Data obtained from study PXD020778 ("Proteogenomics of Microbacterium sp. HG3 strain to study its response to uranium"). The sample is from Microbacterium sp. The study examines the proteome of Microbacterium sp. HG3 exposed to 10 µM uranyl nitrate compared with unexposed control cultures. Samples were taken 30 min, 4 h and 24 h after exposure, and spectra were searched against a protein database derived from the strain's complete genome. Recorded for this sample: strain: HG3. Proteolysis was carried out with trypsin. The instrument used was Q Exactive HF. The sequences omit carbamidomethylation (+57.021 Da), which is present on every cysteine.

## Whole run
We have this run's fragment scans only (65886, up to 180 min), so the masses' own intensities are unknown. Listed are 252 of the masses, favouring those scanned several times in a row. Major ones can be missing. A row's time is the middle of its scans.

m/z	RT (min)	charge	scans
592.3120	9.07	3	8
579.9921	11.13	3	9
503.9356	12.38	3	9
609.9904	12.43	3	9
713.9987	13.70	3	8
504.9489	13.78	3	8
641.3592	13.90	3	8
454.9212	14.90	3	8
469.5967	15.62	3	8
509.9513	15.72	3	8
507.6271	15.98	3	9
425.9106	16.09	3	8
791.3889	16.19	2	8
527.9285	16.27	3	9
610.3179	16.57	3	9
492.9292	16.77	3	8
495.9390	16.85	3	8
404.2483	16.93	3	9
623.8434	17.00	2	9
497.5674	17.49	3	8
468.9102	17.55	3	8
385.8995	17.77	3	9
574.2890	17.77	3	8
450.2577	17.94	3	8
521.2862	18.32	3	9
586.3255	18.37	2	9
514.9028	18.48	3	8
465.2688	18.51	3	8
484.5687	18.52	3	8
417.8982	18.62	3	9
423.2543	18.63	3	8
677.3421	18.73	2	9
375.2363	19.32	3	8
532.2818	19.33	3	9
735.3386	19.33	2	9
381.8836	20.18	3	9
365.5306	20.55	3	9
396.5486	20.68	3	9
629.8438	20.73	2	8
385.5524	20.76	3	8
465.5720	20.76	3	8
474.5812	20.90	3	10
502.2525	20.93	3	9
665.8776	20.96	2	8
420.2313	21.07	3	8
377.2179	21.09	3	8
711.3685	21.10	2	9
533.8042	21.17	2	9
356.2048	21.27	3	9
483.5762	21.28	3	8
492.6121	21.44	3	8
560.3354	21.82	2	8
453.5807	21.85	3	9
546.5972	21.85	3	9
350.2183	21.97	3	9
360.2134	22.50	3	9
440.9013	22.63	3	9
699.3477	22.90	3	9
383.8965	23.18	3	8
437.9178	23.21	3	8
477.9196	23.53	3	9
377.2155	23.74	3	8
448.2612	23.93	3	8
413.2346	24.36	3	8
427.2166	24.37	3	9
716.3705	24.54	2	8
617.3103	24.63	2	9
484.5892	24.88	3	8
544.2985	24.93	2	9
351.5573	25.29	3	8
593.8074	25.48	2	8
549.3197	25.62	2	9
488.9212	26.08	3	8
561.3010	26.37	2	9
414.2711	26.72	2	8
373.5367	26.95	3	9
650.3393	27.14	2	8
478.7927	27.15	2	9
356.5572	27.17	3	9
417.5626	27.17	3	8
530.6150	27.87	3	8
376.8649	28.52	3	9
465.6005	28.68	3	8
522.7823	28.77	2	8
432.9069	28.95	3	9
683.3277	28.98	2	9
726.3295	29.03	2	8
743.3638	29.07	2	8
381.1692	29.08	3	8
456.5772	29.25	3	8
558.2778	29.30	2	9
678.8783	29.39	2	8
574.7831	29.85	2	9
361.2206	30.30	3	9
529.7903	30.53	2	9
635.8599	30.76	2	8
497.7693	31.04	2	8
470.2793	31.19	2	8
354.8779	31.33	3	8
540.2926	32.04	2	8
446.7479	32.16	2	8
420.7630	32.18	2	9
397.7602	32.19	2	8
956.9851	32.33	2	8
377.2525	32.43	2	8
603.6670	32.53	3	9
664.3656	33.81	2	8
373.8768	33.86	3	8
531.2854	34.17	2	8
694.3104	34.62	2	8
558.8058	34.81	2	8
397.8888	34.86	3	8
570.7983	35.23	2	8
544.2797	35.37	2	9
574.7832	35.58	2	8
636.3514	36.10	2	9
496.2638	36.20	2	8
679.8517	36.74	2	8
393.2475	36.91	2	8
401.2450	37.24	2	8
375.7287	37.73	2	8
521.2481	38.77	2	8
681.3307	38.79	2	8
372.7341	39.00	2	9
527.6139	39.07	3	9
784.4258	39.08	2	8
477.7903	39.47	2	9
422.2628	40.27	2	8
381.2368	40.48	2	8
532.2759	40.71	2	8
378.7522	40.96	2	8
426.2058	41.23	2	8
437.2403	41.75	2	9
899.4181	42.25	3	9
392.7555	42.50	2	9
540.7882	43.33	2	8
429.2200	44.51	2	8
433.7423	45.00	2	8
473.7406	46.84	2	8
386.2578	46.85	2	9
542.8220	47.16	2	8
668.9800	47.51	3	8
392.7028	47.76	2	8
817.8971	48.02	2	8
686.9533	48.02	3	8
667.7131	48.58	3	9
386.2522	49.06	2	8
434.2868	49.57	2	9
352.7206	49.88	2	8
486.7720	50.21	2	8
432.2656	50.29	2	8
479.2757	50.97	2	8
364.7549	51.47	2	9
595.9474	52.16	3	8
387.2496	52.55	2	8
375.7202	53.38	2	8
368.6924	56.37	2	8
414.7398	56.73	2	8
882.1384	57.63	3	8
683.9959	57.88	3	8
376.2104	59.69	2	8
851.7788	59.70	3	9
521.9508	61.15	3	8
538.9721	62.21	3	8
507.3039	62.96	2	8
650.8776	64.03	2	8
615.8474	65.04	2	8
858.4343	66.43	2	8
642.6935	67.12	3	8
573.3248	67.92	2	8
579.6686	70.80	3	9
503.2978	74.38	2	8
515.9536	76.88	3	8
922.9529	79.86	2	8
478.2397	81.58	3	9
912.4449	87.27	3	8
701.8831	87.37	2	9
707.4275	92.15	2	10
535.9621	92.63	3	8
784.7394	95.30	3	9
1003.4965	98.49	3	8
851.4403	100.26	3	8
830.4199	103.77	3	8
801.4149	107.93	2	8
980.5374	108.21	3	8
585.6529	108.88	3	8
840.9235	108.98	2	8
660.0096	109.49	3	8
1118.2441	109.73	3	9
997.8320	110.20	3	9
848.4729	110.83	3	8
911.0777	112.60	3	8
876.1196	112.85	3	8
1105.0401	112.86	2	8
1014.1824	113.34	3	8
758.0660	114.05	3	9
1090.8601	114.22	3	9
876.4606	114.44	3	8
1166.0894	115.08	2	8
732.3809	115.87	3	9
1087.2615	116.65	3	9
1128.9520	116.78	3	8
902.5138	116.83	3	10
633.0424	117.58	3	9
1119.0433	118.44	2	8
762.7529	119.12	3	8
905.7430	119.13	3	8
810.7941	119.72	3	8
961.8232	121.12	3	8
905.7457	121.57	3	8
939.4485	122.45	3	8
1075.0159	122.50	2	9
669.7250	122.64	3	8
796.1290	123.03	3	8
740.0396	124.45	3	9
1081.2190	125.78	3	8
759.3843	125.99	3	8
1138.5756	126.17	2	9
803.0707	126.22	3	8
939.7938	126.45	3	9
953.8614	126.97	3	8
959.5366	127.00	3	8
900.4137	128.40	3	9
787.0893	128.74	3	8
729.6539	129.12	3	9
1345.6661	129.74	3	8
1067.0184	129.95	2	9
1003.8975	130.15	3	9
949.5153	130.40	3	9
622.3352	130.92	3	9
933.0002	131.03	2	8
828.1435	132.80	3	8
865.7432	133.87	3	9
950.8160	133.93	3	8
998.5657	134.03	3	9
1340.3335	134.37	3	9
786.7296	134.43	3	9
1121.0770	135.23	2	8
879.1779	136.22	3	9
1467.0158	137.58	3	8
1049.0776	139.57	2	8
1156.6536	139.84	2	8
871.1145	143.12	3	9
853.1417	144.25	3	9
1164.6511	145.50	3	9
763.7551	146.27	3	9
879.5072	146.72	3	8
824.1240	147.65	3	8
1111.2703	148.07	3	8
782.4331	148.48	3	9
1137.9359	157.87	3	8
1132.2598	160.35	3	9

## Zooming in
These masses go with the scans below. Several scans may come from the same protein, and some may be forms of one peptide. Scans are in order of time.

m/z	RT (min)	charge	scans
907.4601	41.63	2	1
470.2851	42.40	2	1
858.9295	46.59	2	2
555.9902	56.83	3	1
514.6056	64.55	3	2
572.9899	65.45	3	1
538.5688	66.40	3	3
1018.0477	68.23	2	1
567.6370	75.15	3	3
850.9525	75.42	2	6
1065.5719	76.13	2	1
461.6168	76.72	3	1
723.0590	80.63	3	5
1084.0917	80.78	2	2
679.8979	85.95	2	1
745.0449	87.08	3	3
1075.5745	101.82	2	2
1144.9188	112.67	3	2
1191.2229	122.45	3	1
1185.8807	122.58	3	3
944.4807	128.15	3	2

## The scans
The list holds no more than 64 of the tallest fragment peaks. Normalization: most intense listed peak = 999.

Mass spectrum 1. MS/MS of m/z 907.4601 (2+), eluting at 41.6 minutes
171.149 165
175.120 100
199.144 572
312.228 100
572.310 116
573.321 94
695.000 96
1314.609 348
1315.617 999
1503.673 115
Peak identities:
* 175.120 = y1
* 572.310 = y5
* 1314.609 = y11
* 199.144 = b2
* 312.228 = b3
* 171.149 = a2
First choice: VVLSTPQEMEQPTAQR
Conf.: fairly high, 90%
Protein: Probable replication restart protein PriA (priA, A0AAJ6AQR5, Microbacterium maritypicum)

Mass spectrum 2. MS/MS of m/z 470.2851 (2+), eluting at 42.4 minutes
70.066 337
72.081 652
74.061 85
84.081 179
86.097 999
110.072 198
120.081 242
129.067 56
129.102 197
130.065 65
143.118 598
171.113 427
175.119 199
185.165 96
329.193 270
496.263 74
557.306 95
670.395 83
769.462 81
Peak identities:
* 175.119 = y1
* 329.193 = y3
* 557.306 = y5
* 670.395 = y6
* 769.462 = y7
* 171.113 = b2
* 143.118 = a2
* 70.066 = immonium P
* 72.081 = immonium V
* 86.097 = immonium L/I
First choice: AVVLLDGPR
Conf.: high, 99%
Protein: Probable replication restart protein PriA (priA, A0AAJ6AQR5, Microbacterium maritypicum)

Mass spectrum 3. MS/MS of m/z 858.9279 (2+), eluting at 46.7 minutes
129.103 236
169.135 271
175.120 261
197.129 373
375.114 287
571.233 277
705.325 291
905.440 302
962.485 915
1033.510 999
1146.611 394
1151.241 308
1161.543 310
Peak identities:
* 175.120 = y1
* 962.485 = y10
* 1033.510 = y11
* 1146.611 = y12
* 375.114 = b4
* 571.233 = b6
* 169.135 = PV-CO internal
* 197.129 = PV internal
First choice: SDGDPVIAGTVATDSGVR
Conf.: fairly high, 90%

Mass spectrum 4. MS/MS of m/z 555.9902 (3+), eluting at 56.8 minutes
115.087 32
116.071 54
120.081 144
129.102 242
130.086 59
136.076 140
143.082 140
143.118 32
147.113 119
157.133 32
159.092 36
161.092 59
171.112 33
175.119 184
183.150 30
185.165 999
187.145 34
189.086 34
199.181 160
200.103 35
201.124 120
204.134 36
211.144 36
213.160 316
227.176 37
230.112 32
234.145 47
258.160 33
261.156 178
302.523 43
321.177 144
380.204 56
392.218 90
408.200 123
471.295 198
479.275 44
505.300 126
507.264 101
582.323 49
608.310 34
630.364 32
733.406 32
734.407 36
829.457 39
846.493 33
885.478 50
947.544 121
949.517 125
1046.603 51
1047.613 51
Peak identities:
* 147.113 = y1
* 234.145 = y2
* 321.177 = y3
* 161.092 = y3²⁺
* 392.218 = y4
* 505.300 = y5
* 733.406 = y7
* 846.493 = y8
* 947.544 = y9
* 1046.603 = y10
* 213.160 = b2
* 129.102 = y1-H2O
* 130.086 = y1-NH3
* 185.165 = a2
* 115.087 = AA-CO internal
* 143.082 = AA internal
* 143.118 = VA-CO internal
* 171.112 = VA internal
* 199.181 = II-CO internal
* 200.103 = AAG internal
* 201.124 = VT internal
* 227.176 = II internal
* 1047.613 = y10 13C
First choice: LVAAGAHVTIIDLASSK
Conf.: high, 99%
Protein: SDR family NAD(P)-dependent oxidoreductase (NMQ05_16210, A0ACD4B5D3, Microbacterium maritypicum)

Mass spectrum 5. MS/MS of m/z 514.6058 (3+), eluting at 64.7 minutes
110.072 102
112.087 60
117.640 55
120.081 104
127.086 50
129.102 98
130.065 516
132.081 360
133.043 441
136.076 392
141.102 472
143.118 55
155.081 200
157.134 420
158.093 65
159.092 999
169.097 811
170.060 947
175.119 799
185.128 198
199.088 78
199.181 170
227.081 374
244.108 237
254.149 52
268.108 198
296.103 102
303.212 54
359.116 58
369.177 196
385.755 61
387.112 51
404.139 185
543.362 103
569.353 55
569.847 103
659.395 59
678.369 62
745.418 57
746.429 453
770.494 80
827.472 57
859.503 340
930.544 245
Peak identities:
* 175.119 = y1
* 770.494 = y7
* 385.755 = y7²⁺
* 569.847 = y11²⁺
* 678.369 = y13²⁺
* 244.108 = b2
* 404.139 = b3
* 158.093 = y1-NH3
* 569.353 = y5-NH3
* 254.149 = PGV internal
* 369.177 = PGVD internal
* 112.087 = immonium R-NH3
* 133.043 = immonium C(cam)
* 159.092 = immonium W
First choice: WGCPGVDALAALRR
Conf.: fairly high, 90%

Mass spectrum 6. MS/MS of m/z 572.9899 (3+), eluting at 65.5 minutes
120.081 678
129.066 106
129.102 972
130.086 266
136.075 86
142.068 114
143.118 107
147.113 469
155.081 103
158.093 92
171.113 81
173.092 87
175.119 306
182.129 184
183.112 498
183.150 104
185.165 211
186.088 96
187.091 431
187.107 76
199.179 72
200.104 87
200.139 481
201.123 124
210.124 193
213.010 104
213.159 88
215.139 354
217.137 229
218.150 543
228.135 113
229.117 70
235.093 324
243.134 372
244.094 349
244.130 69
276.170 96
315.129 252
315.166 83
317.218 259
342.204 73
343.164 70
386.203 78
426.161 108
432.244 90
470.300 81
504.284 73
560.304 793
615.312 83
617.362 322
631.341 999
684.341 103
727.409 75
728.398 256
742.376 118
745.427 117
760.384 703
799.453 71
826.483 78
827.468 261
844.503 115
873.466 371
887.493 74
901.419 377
Peak identities:
* 147.113 = y1
* 218.150 = y2
* 317.218 = y3
* 432.244 = y4
* 560.304 = y6
* 631.341 = y7
* 760.384 = y8
* 873.466 = y9
* 228.135 = b2
* 745.427 = b6
* 129.102 = y1-H2O
* 130.086 = y1-NH3
* 201.123 = y2-NH3
* 742.376 = y8-H2O
* 210.124 = b2-H2O
* 615.312 = b5-NH3
* 727.409 = b6-H2O
* 728.398 = b6-NH3
* 826.483 = b7-H2O
* 827.468 = b7-NH3
* 200.139 = a2
* 129.066 = AG internal
* 143.118 = VA-CO internal
* 171.113 = VA internal
* 185.165 = LV-CO internal
* 200.104 = AGA internal
* 213.159 = LV internal
* 215.139 = EL-CO internal
* 243.134 = EL internal
* 244.094 = GAD internal
* 276.170 = FK internal
* 315.129 = AGAD internal
* 342.204 = ELV internal
* 343.164 = GADV internal
* 470.300 = KELV internal
* 504.284 = VFKE internal
* 120.081 = immonium F
First choice: QVFKELVLEAGADVAK
Conf.: high, 99%

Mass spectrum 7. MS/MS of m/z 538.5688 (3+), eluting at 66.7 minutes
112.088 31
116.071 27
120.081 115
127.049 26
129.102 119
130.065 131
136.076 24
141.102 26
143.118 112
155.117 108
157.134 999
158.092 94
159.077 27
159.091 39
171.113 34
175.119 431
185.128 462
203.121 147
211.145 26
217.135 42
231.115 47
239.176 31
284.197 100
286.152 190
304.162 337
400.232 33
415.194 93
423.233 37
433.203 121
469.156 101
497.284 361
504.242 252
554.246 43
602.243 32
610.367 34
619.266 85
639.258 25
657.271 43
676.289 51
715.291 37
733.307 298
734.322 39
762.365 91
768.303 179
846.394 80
Peak identities: no ion series assigned
First choice: unassigned

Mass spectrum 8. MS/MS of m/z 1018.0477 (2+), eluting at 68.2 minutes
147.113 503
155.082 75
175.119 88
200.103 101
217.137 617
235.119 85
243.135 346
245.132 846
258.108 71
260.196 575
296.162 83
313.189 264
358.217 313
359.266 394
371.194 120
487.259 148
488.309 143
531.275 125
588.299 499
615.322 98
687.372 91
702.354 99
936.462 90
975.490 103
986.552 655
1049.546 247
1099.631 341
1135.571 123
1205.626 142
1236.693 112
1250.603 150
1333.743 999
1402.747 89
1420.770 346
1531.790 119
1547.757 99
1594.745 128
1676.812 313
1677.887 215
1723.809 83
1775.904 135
Peak identities:
* 147.113 = y1
* 260.196 = y2
* 359.266 = y3
* 488.309 = y4
* 986.552 = y9
* 1099.631 = y10
* 1236.693 = y11
* 1333.743 = y12
* 1420.770 = y13
* 1677.887 = y15
* 245.132 = b2
* 358.217 = b3
* 487.259 = b4
* 615.322 = b5
* 702.354 = b6
* 936.462 = b8
* 1049.546 = b9
* 1205.626 = b11
* 1676.812 = b15
* 1775.904 = b16
* 217.137 = a2
* 235.119 = PH internal
* 243.135 = LE internal
* 258.108 = EQ internal
* 371.194 = LEQ internal
First choice: MLLEQSPHLGVENVEVLK
Conf.: high, 99%
Further peaks fit a co-eluting peptide: QALESGSIDGYDLVGPADTK (2+, m/z 1018.50): b2 200.103, b3 313.189, y5 531.275, y6 588.299, y7 687.372, y11 1135.571, y17 1723.809

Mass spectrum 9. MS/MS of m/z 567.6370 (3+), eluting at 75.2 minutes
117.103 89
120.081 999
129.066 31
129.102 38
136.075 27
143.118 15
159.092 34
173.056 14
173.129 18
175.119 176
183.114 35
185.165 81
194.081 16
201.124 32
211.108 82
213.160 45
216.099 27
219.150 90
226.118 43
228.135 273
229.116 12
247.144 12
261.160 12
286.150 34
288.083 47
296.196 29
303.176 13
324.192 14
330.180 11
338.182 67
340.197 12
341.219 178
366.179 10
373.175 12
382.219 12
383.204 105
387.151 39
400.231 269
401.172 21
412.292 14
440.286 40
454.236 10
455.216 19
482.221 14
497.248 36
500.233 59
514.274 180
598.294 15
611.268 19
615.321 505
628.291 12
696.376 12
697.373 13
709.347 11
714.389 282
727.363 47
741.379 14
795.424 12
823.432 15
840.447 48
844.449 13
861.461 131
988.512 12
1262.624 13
Peak identities:
* 175.119 = y1
* 303.176 = y2
* 400.231 = y3
* 514.274 = y4
* 615.321 = y5
* 714.389 = y6
* 861.461 = y7
* 454.236 = y12³⁺
* 228.135 = b2
* 341.219 = b3
* 440.286 = b4
* 727.363 = b7
* 840.447 = b8
* 286.150 = y2-NH3
* 382.219 = y3-H2O
* 383.204 = y3-NH3
* 497.248 = y4-NH3
* 598.294 = y5-NH3
* 696.376 = y6-H2O
* 211.108 = b2-NH3
* 324.192 = b3-NH3
* 709.347 = b7-H2O
* 412.292 = a4
* 173.056 = GD internal
* 173.129 = VT-CO internal
* 183.114 = VT-H2O internal
* 185.165 = LV-CO internal
* 201.124 = VT internal
* 213.160 = LV internal
* 216.099 = TN internal
* 219.150 = FV-CO internal
* 226.118 = PQ internal
* 247.144 = FV internal
* 261.160 = LF internal
* 288.083 = GDD internal
* 387.151 = VGDD internal
* 120.081 = immonium F
First choice: VQLVGDDLFVTNPQR
Conf.: high, 99%
Protein: Phosphopyruvate hydratase (eno, A0ACD4B373, Microbacterium maritypicum)

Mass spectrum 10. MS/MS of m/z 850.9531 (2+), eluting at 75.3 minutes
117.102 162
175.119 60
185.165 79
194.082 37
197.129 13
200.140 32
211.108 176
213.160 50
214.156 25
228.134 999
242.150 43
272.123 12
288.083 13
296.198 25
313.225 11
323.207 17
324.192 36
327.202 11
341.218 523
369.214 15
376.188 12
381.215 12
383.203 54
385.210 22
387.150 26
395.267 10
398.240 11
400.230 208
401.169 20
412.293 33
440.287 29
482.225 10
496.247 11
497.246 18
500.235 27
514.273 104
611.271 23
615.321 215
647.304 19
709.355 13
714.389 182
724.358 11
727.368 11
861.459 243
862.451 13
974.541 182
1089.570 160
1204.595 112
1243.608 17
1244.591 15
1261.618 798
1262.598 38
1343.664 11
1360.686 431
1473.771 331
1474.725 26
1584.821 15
Same neutral mass as scan 9, at another charge and at about the same time. Recurring here: scan 9's b4, b7, y1, y3, y4, y5, y6 and y7.
Peak identities:
* 175.119 = y1
* 400.230 = y3
* 514.273 = y4
* 615.321 = y5
* 714.389 = y6
* 861.459 = y7
* 974.541 = y8
* 1089.570 = y9
* 1204.595 = y10
* 1261.618 = y11
* 1360.686 = y12
* 1473.771 = y13
* 228.134 = b2
* 341.218 = b3
* 440.287 = b4
* 727.368 = b7
* 383.203 = y3-NH3
* 497.246 = y4-NH3
* 1243.608 = y11-H2O
* 1244.591 = y11-NH3
* 1343.664 = y12-NH3
* 211.108 = b2-NH3
* 323.207 = b3-H2O
* 324.192 = b3-NH3
* 709.355 = b7-H2O
* 200.140 = a2
* 313.225 = a3
* 412.293 = a4
* 185.165 = LV-CO internal
* 213.160 = LV internal
* 214.156 = QL-CO internal
* 242.150 = QL internal
* 272.123 = VGD internal
* 288.083 = GDD internal
* 376.188 = DLF internal
* 385.210 = LVGD internal
* 387.150 = VGDD internal
* 398.240 = QLVG internal
* 401.169 = GDDL internal
First choice: VQLVGDDLFVTNPQR
Conf.: high, 99%
Protein: Phosphopyruvate hydratase (eno, A0ACD4B373, Microbacterium maritypicum)

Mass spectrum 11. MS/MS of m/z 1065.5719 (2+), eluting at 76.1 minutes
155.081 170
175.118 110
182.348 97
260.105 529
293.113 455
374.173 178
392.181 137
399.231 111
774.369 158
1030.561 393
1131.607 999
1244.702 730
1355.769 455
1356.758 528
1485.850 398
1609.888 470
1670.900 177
Peak identities:
* 175.118 = y1
* 1030.561 = y12
* 1131.607 = y13
* 1244.702 = y14
* 1670.900 = y19
* 260.105 = b2
First choice: MQISGQGALITGGASGLGLATAR
Conf.: fairly high, 90%
Protein: SDR family NAD(P)-dependent oxidoreductase (NMQ05_16210, A0ACD4B5D3, Microbacterium maritypicum)

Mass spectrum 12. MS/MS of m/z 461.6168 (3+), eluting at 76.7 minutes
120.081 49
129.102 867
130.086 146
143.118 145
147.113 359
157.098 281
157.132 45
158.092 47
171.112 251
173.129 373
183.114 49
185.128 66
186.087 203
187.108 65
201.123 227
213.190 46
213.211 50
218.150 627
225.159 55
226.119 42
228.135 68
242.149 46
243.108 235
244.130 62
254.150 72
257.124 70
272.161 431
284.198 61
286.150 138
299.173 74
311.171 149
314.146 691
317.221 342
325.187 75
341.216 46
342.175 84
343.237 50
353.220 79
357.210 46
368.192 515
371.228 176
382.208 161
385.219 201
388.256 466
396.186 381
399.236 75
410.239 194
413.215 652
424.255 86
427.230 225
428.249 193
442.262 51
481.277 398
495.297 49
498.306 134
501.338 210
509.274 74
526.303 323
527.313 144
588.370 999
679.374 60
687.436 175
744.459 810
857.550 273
Peak identities:
* 147.113 = y1
* 218.150 = y2
* 317.221 = y3
* 388.256 = y4
* 501.338 = y5
* 588.370 = y6
* 687.436 = y7
* 744.459 = y8
* 857.550 = y9
* 157.098 = b2
* 228.135 = b3
* 342.175 = b4
* 413.215 = b5
* 526.303 = b6
* 130.086 = y1-NH3
* 201.123 = y2-NH3
* 371.228 = y4-NH3
* 396.186 = b5-NH3
* 509.274 = b6-NH3
* 679.374 = b8-NH3
* 129.102 = a2
* 385.219 = a5
* 498.306 = a6
* 143.118 = LG-CO internal
* 157.132 = AI-CO internal
* 158.092 = AN-CO internal
* 171.112 = LG internal
* 185.128 = AI internal
* 186.087 = AN internal
* 187.108 = VS internal
* 226.119 = GVS-H2O internal
* 242.149 = AVA internal
* 243.108 = GAN internal
* 244.130 = GVS internal
* 254.150 = SLA-H2O internal
* 257.124 = ANA internal
* 272.161 = SLA internal
* 284.198 = ILG internal
* 299.173 = NAI internal
* 314.146 = GANA internal
First choice: VGANAILGVSLAVAK
Conf.: high, 99%
Protein: Phosphopyruvate hydratase (eno, A0ACD4B373, Microbacterium maritypicum)

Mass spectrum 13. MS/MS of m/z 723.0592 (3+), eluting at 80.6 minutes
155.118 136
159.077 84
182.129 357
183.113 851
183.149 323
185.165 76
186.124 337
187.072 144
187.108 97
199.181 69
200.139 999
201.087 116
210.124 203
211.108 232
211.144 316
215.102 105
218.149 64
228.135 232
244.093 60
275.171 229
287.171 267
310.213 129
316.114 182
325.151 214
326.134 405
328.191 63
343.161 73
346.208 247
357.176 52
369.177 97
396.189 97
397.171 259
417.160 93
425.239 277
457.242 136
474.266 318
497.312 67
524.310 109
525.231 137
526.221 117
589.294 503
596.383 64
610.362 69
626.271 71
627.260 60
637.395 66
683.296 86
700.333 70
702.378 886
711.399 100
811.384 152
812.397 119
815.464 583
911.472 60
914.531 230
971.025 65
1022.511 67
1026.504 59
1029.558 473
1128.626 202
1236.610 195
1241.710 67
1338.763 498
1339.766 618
Peak identities:
* 218.149 = y2
* 275.171 = y3
* 346.208 = y4
* 474.266 = y5
* 589.294 = y6
* 702.378 = y7
* 815.464 = y8
* 914.531 = y9
* 1029.558 = y10
* 1128.626 = y11
* 1241.710 = y12
* 1338.763 = y13
* 228.135 = b2
* 343.161 = b3
* 457.242 = y5-NH3
* 210.124 = b2-H2O
* 211.108 = b2-NH3
* 325.151 = b3-H2O
* 326.134 = b3-NH3
* 396.189 = b4-H2O
* 397.171 = b4-NH3
* 525.231 = b5-H2O
* 627.260 = b6-NH3
* 683.296 = b7-H2O
* 1022.511 = b10-NH3
* 1236.610 = b12-NH3
* 200.139 = a2
* 159.077 = TG internal
* 183.149 = PL-CO internal
* 186.124 = GK internal
* 187.072 = DA internal
* 187.108 = VD-CO internal
* 201.087 = AE internal
* 211.144 = PL internal
* 215.102 = VD internal
* 244.093 = DQ internal
* 287.171 = TGK internal
* 310.213 = PLV internal
* 316.114 = DAE internal
* 357.176 = LDQ internal
* 417.160 = DAET internal
* 425.239 = PLVD internal
* 524.310 = PLVDV internal
* 637.395 = PLVDVI internal
* 1339.766 = y13 13C
First choice: QVDAETGKPLVDVILDQAGAK
Conf.: high, 99%

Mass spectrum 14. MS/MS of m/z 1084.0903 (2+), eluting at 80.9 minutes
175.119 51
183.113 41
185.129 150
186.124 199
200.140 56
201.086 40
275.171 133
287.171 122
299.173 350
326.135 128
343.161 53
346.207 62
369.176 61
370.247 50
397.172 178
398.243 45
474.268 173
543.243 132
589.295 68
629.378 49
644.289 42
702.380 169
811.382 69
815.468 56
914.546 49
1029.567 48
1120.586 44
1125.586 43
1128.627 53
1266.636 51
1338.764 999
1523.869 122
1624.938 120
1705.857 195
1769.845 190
The same neutral mass as scan 13, at another charge and at about the same time. Shared peaks include scan 13's y4, y5, y6, y7, y8, y10, y11 and y13.
Peak identities:
* 275.171 = y3
* 346.207 = y4
* 474.268 = y5
* 589.295 = y6
* 702.380 = y7
* 815.468 = y8
* 1029.567 = y10
* 1128.627 = y11
* 1338.764 = y13
* 1523.869 = y15
* 1624.938 = y16
* 343.161 = b3
* 543.243 = b5
* 644.289 = b6
* 326.135 = b3-NH3
* 397.172 = b4-NH3
* 1120.586 = b11-H2O
* 200.140 = a2
* 186.124 = GK internal
* 201.086 = AE internal
* 287.171 = TGK internal
First choice: QVDAETGKPLVDVILDQAGAK
Conf.: fairly high, 90%

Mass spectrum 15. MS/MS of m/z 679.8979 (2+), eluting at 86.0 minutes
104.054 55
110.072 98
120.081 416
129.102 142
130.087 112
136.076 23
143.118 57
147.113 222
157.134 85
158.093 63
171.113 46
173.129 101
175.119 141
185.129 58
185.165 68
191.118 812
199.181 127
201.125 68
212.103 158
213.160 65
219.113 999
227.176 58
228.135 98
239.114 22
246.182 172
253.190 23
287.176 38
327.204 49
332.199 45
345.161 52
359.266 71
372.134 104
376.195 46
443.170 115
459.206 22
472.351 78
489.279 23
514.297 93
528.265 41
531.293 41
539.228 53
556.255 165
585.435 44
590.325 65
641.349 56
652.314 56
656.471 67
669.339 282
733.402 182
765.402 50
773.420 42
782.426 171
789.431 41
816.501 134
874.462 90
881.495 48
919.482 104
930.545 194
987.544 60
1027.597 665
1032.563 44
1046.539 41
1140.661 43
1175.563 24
Peak identities:
* 147.113 = y1
* 246.182 = y2
* 359.266 = y3
* 472.351 = y4
* 585.435 = y5
* 656.471 = y6
* 816.501 = y7
* 930.545 = y8
* 1027.597 = y9
* 514.297 = y9²⁺
* 219.113 = b2
* 332.199 = b3
* 129.102 = y1-H2O
* 130.087 = y1-NH3
* 191.118 = a2
* 157.134 = AL-CO internal
* 185.129 = AL internal
* 185.165 = IV-CO internal
* 199.181 = LL-CO internal
* 212.103 = PN internal
* 213.160 = IV internal
* 227.176 = LL internal
* 345.161 = CAL internal
* 372.134 = PNC internal
* 443.170 = PNCA internal
* 556.255 = PNCAL internal
* 669.339 = PNCALL internal
* 120.081 = immonium F
First choice: AFLPNCALLIVK
Conf.: high, 99%

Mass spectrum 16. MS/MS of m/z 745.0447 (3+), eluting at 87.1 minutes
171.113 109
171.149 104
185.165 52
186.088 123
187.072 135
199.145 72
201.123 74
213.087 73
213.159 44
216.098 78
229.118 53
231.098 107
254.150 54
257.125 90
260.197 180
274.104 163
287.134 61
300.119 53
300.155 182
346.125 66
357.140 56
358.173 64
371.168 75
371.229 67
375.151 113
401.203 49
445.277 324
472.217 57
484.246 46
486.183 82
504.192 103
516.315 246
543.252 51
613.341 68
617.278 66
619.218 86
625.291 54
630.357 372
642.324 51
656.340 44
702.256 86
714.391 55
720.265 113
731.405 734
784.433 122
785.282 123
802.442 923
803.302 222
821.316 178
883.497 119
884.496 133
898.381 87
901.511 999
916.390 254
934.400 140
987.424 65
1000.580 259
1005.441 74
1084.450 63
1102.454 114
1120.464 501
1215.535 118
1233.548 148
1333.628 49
Peak identities:
* 260.197 = y2
* 445.277 = y4
* 516.315 = y5
* 630.357 = y6
* 731.405 = y7
* 802.442 = y8
* 901.511 = y9
* 1000.580 = y10
* 274.104 = b3
* 375.151 = b4
* 504.192 = b5
* 619.218 = b6
* 720.265 = b7
* 821.316 = b8
* 934.400 = b9
* 1005.441 = b10
* 1120.464 = b11
* 1233.548 = b12
* 371.229 = y3-NH3
* 784.433 = y8-H2O
* 883.497 = y9-H2O
* 357.140 = b4-H2O
* 486.183 = b5-H2O
* 702.256 = b7-H2O
* 803.302 = b8-H2O
* 916.390 = b9-H2O
* 987.424 = b10-H2O
* 1102.454 = b11-H2O
* 1215.535 = b12-H2O
* 171.113 = VA internal
* 171.149 = VV-CO internal
* 185.165 = LV-CO internal
* 186.088 = NA internal
* 187.072 = GE internal
* 199.145 = VV internal
* 201.123 = DL-CO internal
* 213.087 = ET-H2O internal
* 213.159 = LV internal
* 216.098 = TN internal
* 229.118 = DL internal
* 231.098 = ET internal
* 257.125 = AGQ internal
* 287.134 = ATN internal
* 300.155 = IAD internal
* 346.125 = TED internal
* 358.173 = ATNA internal
* 371.168 = NAGQ internal
* 401.203 = TIAD internal
* 884.496 = y9-H2O 13C
First choice: SGETEDTTIADLVVATNAGQIK
Conf.: high, 99%
Protein: Phosphopyruvate hydratase (eno, A0ACD4B373, Microbacterium maritypicum)

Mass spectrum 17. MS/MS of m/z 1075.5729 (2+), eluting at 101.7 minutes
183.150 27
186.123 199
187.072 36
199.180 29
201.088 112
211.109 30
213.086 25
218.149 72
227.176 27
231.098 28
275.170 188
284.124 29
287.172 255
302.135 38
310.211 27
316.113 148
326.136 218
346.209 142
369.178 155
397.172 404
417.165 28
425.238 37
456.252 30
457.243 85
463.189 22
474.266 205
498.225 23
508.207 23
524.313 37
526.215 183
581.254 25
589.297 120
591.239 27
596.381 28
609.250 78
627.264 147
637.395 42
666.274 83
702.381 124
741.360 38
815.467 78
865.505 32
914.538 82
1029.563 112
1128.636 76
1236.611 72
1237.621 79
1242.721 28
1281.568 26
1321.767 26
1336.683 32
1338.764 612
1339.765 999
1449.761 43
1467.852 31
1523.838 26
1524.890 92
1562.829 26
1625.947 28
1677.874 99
Compared with scan 13, this peptide measures about 17.02 Da lighter. The peaks in common include scan 13's y5, y6, y7, y8, y9, y10, y11 and y13. Moved by the same mass: that scan's b2 to 211.109, b3 to 326.136.
Peak identities:
* 218.149 = y2
* 275.170 = y3
* 346.209 = y4
* 474.266 = y5
* 589.297 = y6
* 702.381 = y7
* 815.467 = y8
* 914.538 = y9
* 1029.563 = y10
* 1128.636 = y11
* 1338.764 = y13
* 211.109 = b2
* 326.136 = b3
* 397.172 = b4
* 526.215 = b5
* 627.264 = b6
* 1236.611 = b12
* 457.243 = y5-NH3
* 508.207 = b5-H2O
* 609.250 = b6-H2O
* 666.274 = b7-H2O
* 369.178 = a4
* 498.225 = a5
* 186.123 = GK internal
* 187.072 = DA internal
* 199.180 = IL-CO internal
* 201.088 = AE internal
* 213.086 = ET-H2O internal
* 227.176 = IL internal
* 231.098 = ET internal
* 284.124 = AET-H2O internal
* 287.172 = TGK internal
* 302.135 = AET internal
* 310.211 = PLV internal
* 316.113 = DAE internal
* 417.165 = DAET internal
* 425.238 = PLVD internal
* 524.313 = PLVDV internal
* 637.395 = PLVDVI internal
* 1237.621 = b12 13C
* 1339.765 = y13 13C
First choice: (pyro)-QVDAETGKPLVDVILDQAGAK
Conf.: high, 99%

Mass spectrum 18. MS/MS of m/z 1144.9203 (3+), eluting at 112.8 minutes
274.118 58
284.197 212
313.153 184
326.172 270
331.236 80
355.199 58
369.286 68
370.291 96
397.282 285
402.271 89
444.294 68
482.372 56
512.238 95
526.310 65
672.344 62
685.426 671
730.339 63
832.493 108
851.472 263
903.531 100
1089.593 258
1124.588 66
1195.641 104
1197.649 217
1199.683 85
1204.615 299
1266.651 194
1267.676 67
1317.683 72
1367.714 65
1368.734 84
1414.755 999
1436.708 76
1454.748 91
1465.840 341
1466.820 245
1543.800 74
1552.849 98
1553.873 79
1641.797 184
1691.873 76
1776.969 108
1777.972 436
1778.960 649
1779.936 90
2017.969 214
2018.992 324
Peak identities: no ion series assigned
First choice: none found

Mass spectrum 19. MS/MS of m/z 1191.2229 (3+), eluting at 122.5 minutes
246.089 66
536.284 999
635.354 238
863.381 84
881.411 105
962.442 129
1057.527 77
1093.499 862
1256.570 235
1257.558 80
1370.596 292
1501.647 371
Peak identities:
* 536.284 = y4
* 635.354 = y5
* 881.411 = y7
* 1093.499 = y9
* 1256.570 = y10
* 1370.596 = y11
* 863.381 = b7
* 962.442 = b8
* 1057.527 = b9-H2O
First choice: TLDFEQEVLSVGDFQGTSVM(ox)NYPDMDVPYTR selected as M+2
Conf.: fairly high, 85%

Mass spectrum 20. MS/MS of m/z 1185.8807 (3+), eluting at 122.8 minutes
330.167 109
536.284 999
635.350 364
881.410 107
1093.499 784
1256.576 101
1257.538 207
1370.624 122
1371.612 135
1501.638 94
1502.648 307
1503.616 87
Peak identities:
* 536.284 = y4
* 635.350 = y5
* 881.410 = y7
* 1093.499 = y9
* 1256.576 = y10
* 1370.624 = y11
* 1501.638 = y12
* 330.167 = b3
* 1502.648 = y12 13C
First choice: TLDFEQEVLSVGDFQGTSVMNYPDMDVPYTR selected as M+2
Conf.: medium, 80%
Lower-ranked matches: TLDFEQEVLSVGDFQGTSVMN(deam)YPDMDVPYTR selected as M+1 (very low, 5%)

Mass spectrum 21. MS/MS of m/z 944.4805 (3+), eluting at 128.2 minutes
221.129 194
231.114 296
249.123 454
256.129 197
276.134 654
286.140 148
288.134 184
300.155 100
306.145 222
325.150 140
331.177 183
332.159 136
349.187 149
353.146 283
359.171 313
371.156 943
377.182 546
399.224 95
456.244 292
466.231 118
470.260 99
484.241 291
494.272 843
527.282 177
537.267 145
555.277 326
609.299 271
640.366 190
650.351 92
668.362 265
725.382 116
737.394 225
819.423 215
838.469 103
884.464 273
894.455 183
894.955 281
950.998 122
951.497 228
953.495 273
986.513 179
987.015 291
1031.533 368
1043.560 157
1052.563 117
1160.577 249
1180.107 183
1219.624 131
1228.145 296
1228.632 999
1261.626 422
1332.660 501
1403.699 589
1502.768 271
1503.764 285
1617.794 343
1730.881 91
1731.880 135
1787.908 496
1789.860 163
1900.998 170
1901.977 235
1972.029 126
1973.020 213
Peak identities:
* 494.272 = y4
* 609.299 = y5
* 737.394 = y6
* 884.464 = y7
* 1031.533 = y8
* 1160.577 = y9
* 1261.626 = y10
* 1332.660 = y11
* 1403.699 = y12
* 1502.768 = y13
* 1617.794 = y14
* 1730.881 = y15
* 1787.908 = y16
* 894.455 = y16²⁺
* 1900.998 = y17
* 950.998 = y17²⁺
* 1972.029 = y18
* 986.513 = y18²⁺
* 276.134 = b3
* 377.182 = b4
* 1219.624 = y23-NH3²⁺
* 359.171 = b4-H2O
* 349.187 = a4
* 221.129 = FT-CO internal
* 231.114 = FT-H2O internal
* 249.123 = FT internal
* 256.129 = TPG internal
* 286.140 = GLD internal
* 288.134 = GFT-H2O internal
* 300.155 = DIA internal
* 306.145 = GFT internal
* 371.156 = PGTD internal
* 399.224 = LGLD internal
* 484.241 = PGTDI internal
* 555.277 = PGTDIA internal
* 894.955 = y16²⁺ 13C
* 951.497 = y17²⁺ 13C
* 987.015 = y18²⁺ 13C
* 1503.764 = y13 13C
* 1731.880 = y15 13C
* 1973.020 = y18 13C
First choice: AGFTPGTDIALGLDVAATEFFKDGVYR
Conf.: high, 99%
Protein: Phosphopyruvate hydratase (eno, A0ACD4B373, Microbacterium maritypicum)

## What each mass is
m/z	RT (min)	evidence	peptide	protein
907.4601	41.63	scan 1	VVLSTPQEMEQPTAQR	priA
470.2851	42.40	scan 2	AVVLLDGPR	priA
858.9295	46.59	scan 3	SDGDPVIAGTVATDSGVR	-
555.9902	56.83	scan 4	LVAAGAHVTIIDLASSK	SDR family NAD(P)-dependent oxidoreductase (A0ACD4B5D3)
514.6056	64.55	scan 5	WGCPGVDALAALRR	-
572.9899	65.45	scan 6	QVFKELVLEAGADVAK	-
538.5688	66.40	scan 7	not assigned	-
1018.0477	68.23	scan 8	MLLEQSPHLGVENVEVLK	-
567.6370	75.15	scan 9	VQLVGDDLFVTNPQR	eno
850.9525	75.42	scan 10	VQLVGDDLFVTNPQR	eno
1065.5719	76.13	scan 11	MQISGQGALITGGASGLGLATAR	SDR family NAD(P)-dependent oxidoreductase (A0ACD4B5D3)
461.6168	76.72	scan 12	VGANAILGVSLAVAK	eno
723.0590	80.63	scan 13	QVDAETGKPLVDVILDQAGAK	-
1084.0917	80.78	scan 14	QVDAETGKPLVDVILDQAGAK	-
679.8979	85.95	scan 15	AFLPNCALLIVK	-
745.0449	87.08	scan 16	SGETEDTTIADLVVATNAGQIK	eno
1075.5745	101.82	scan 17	(pyro)-QVDAETGKPLVDVILDQAGAK	-
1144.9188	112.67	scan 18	not assigned	-
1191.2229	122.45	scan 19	TLDFEQEVLSVGDFQGTSVM(ox)NYPDMDVPYTR selected as M+2	-
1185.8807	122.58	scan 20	TLDFEQEVLSVGDFQGTSVMNYPDMDVPYTR selected as M+2 (uncertain)	-
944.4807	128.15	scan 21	AGFTPGTDIALGLDVAATEFFKDGVYR	eno

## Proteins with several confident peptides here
- Scans 1 and 2: 2 peptides of Probable replication restart protein PriA (priA, A0AAJ6AQR5, Microbacterium maritypicum). These scans cover residues 327-342 and 480-488 of its 652 residues.
- Scans 4 and 11: 2 peptides of SDR family NAD(P)-dependent oxidoreductase (NMQ05_16210, A0ACD4B5D3, Microbacterium maritypicum). These scans cover residues 1-23 and 25-41 of its 252 residues.
- Scans 9, 10, 12, 16 and 21: 4 peptides of Phosphopyruvate hydratase (eno, A0ACD4B373, Microbacterium maritypicum). These scans cover residues 106-120, 229-255, 305-319 and 365-386 of its 426 residues.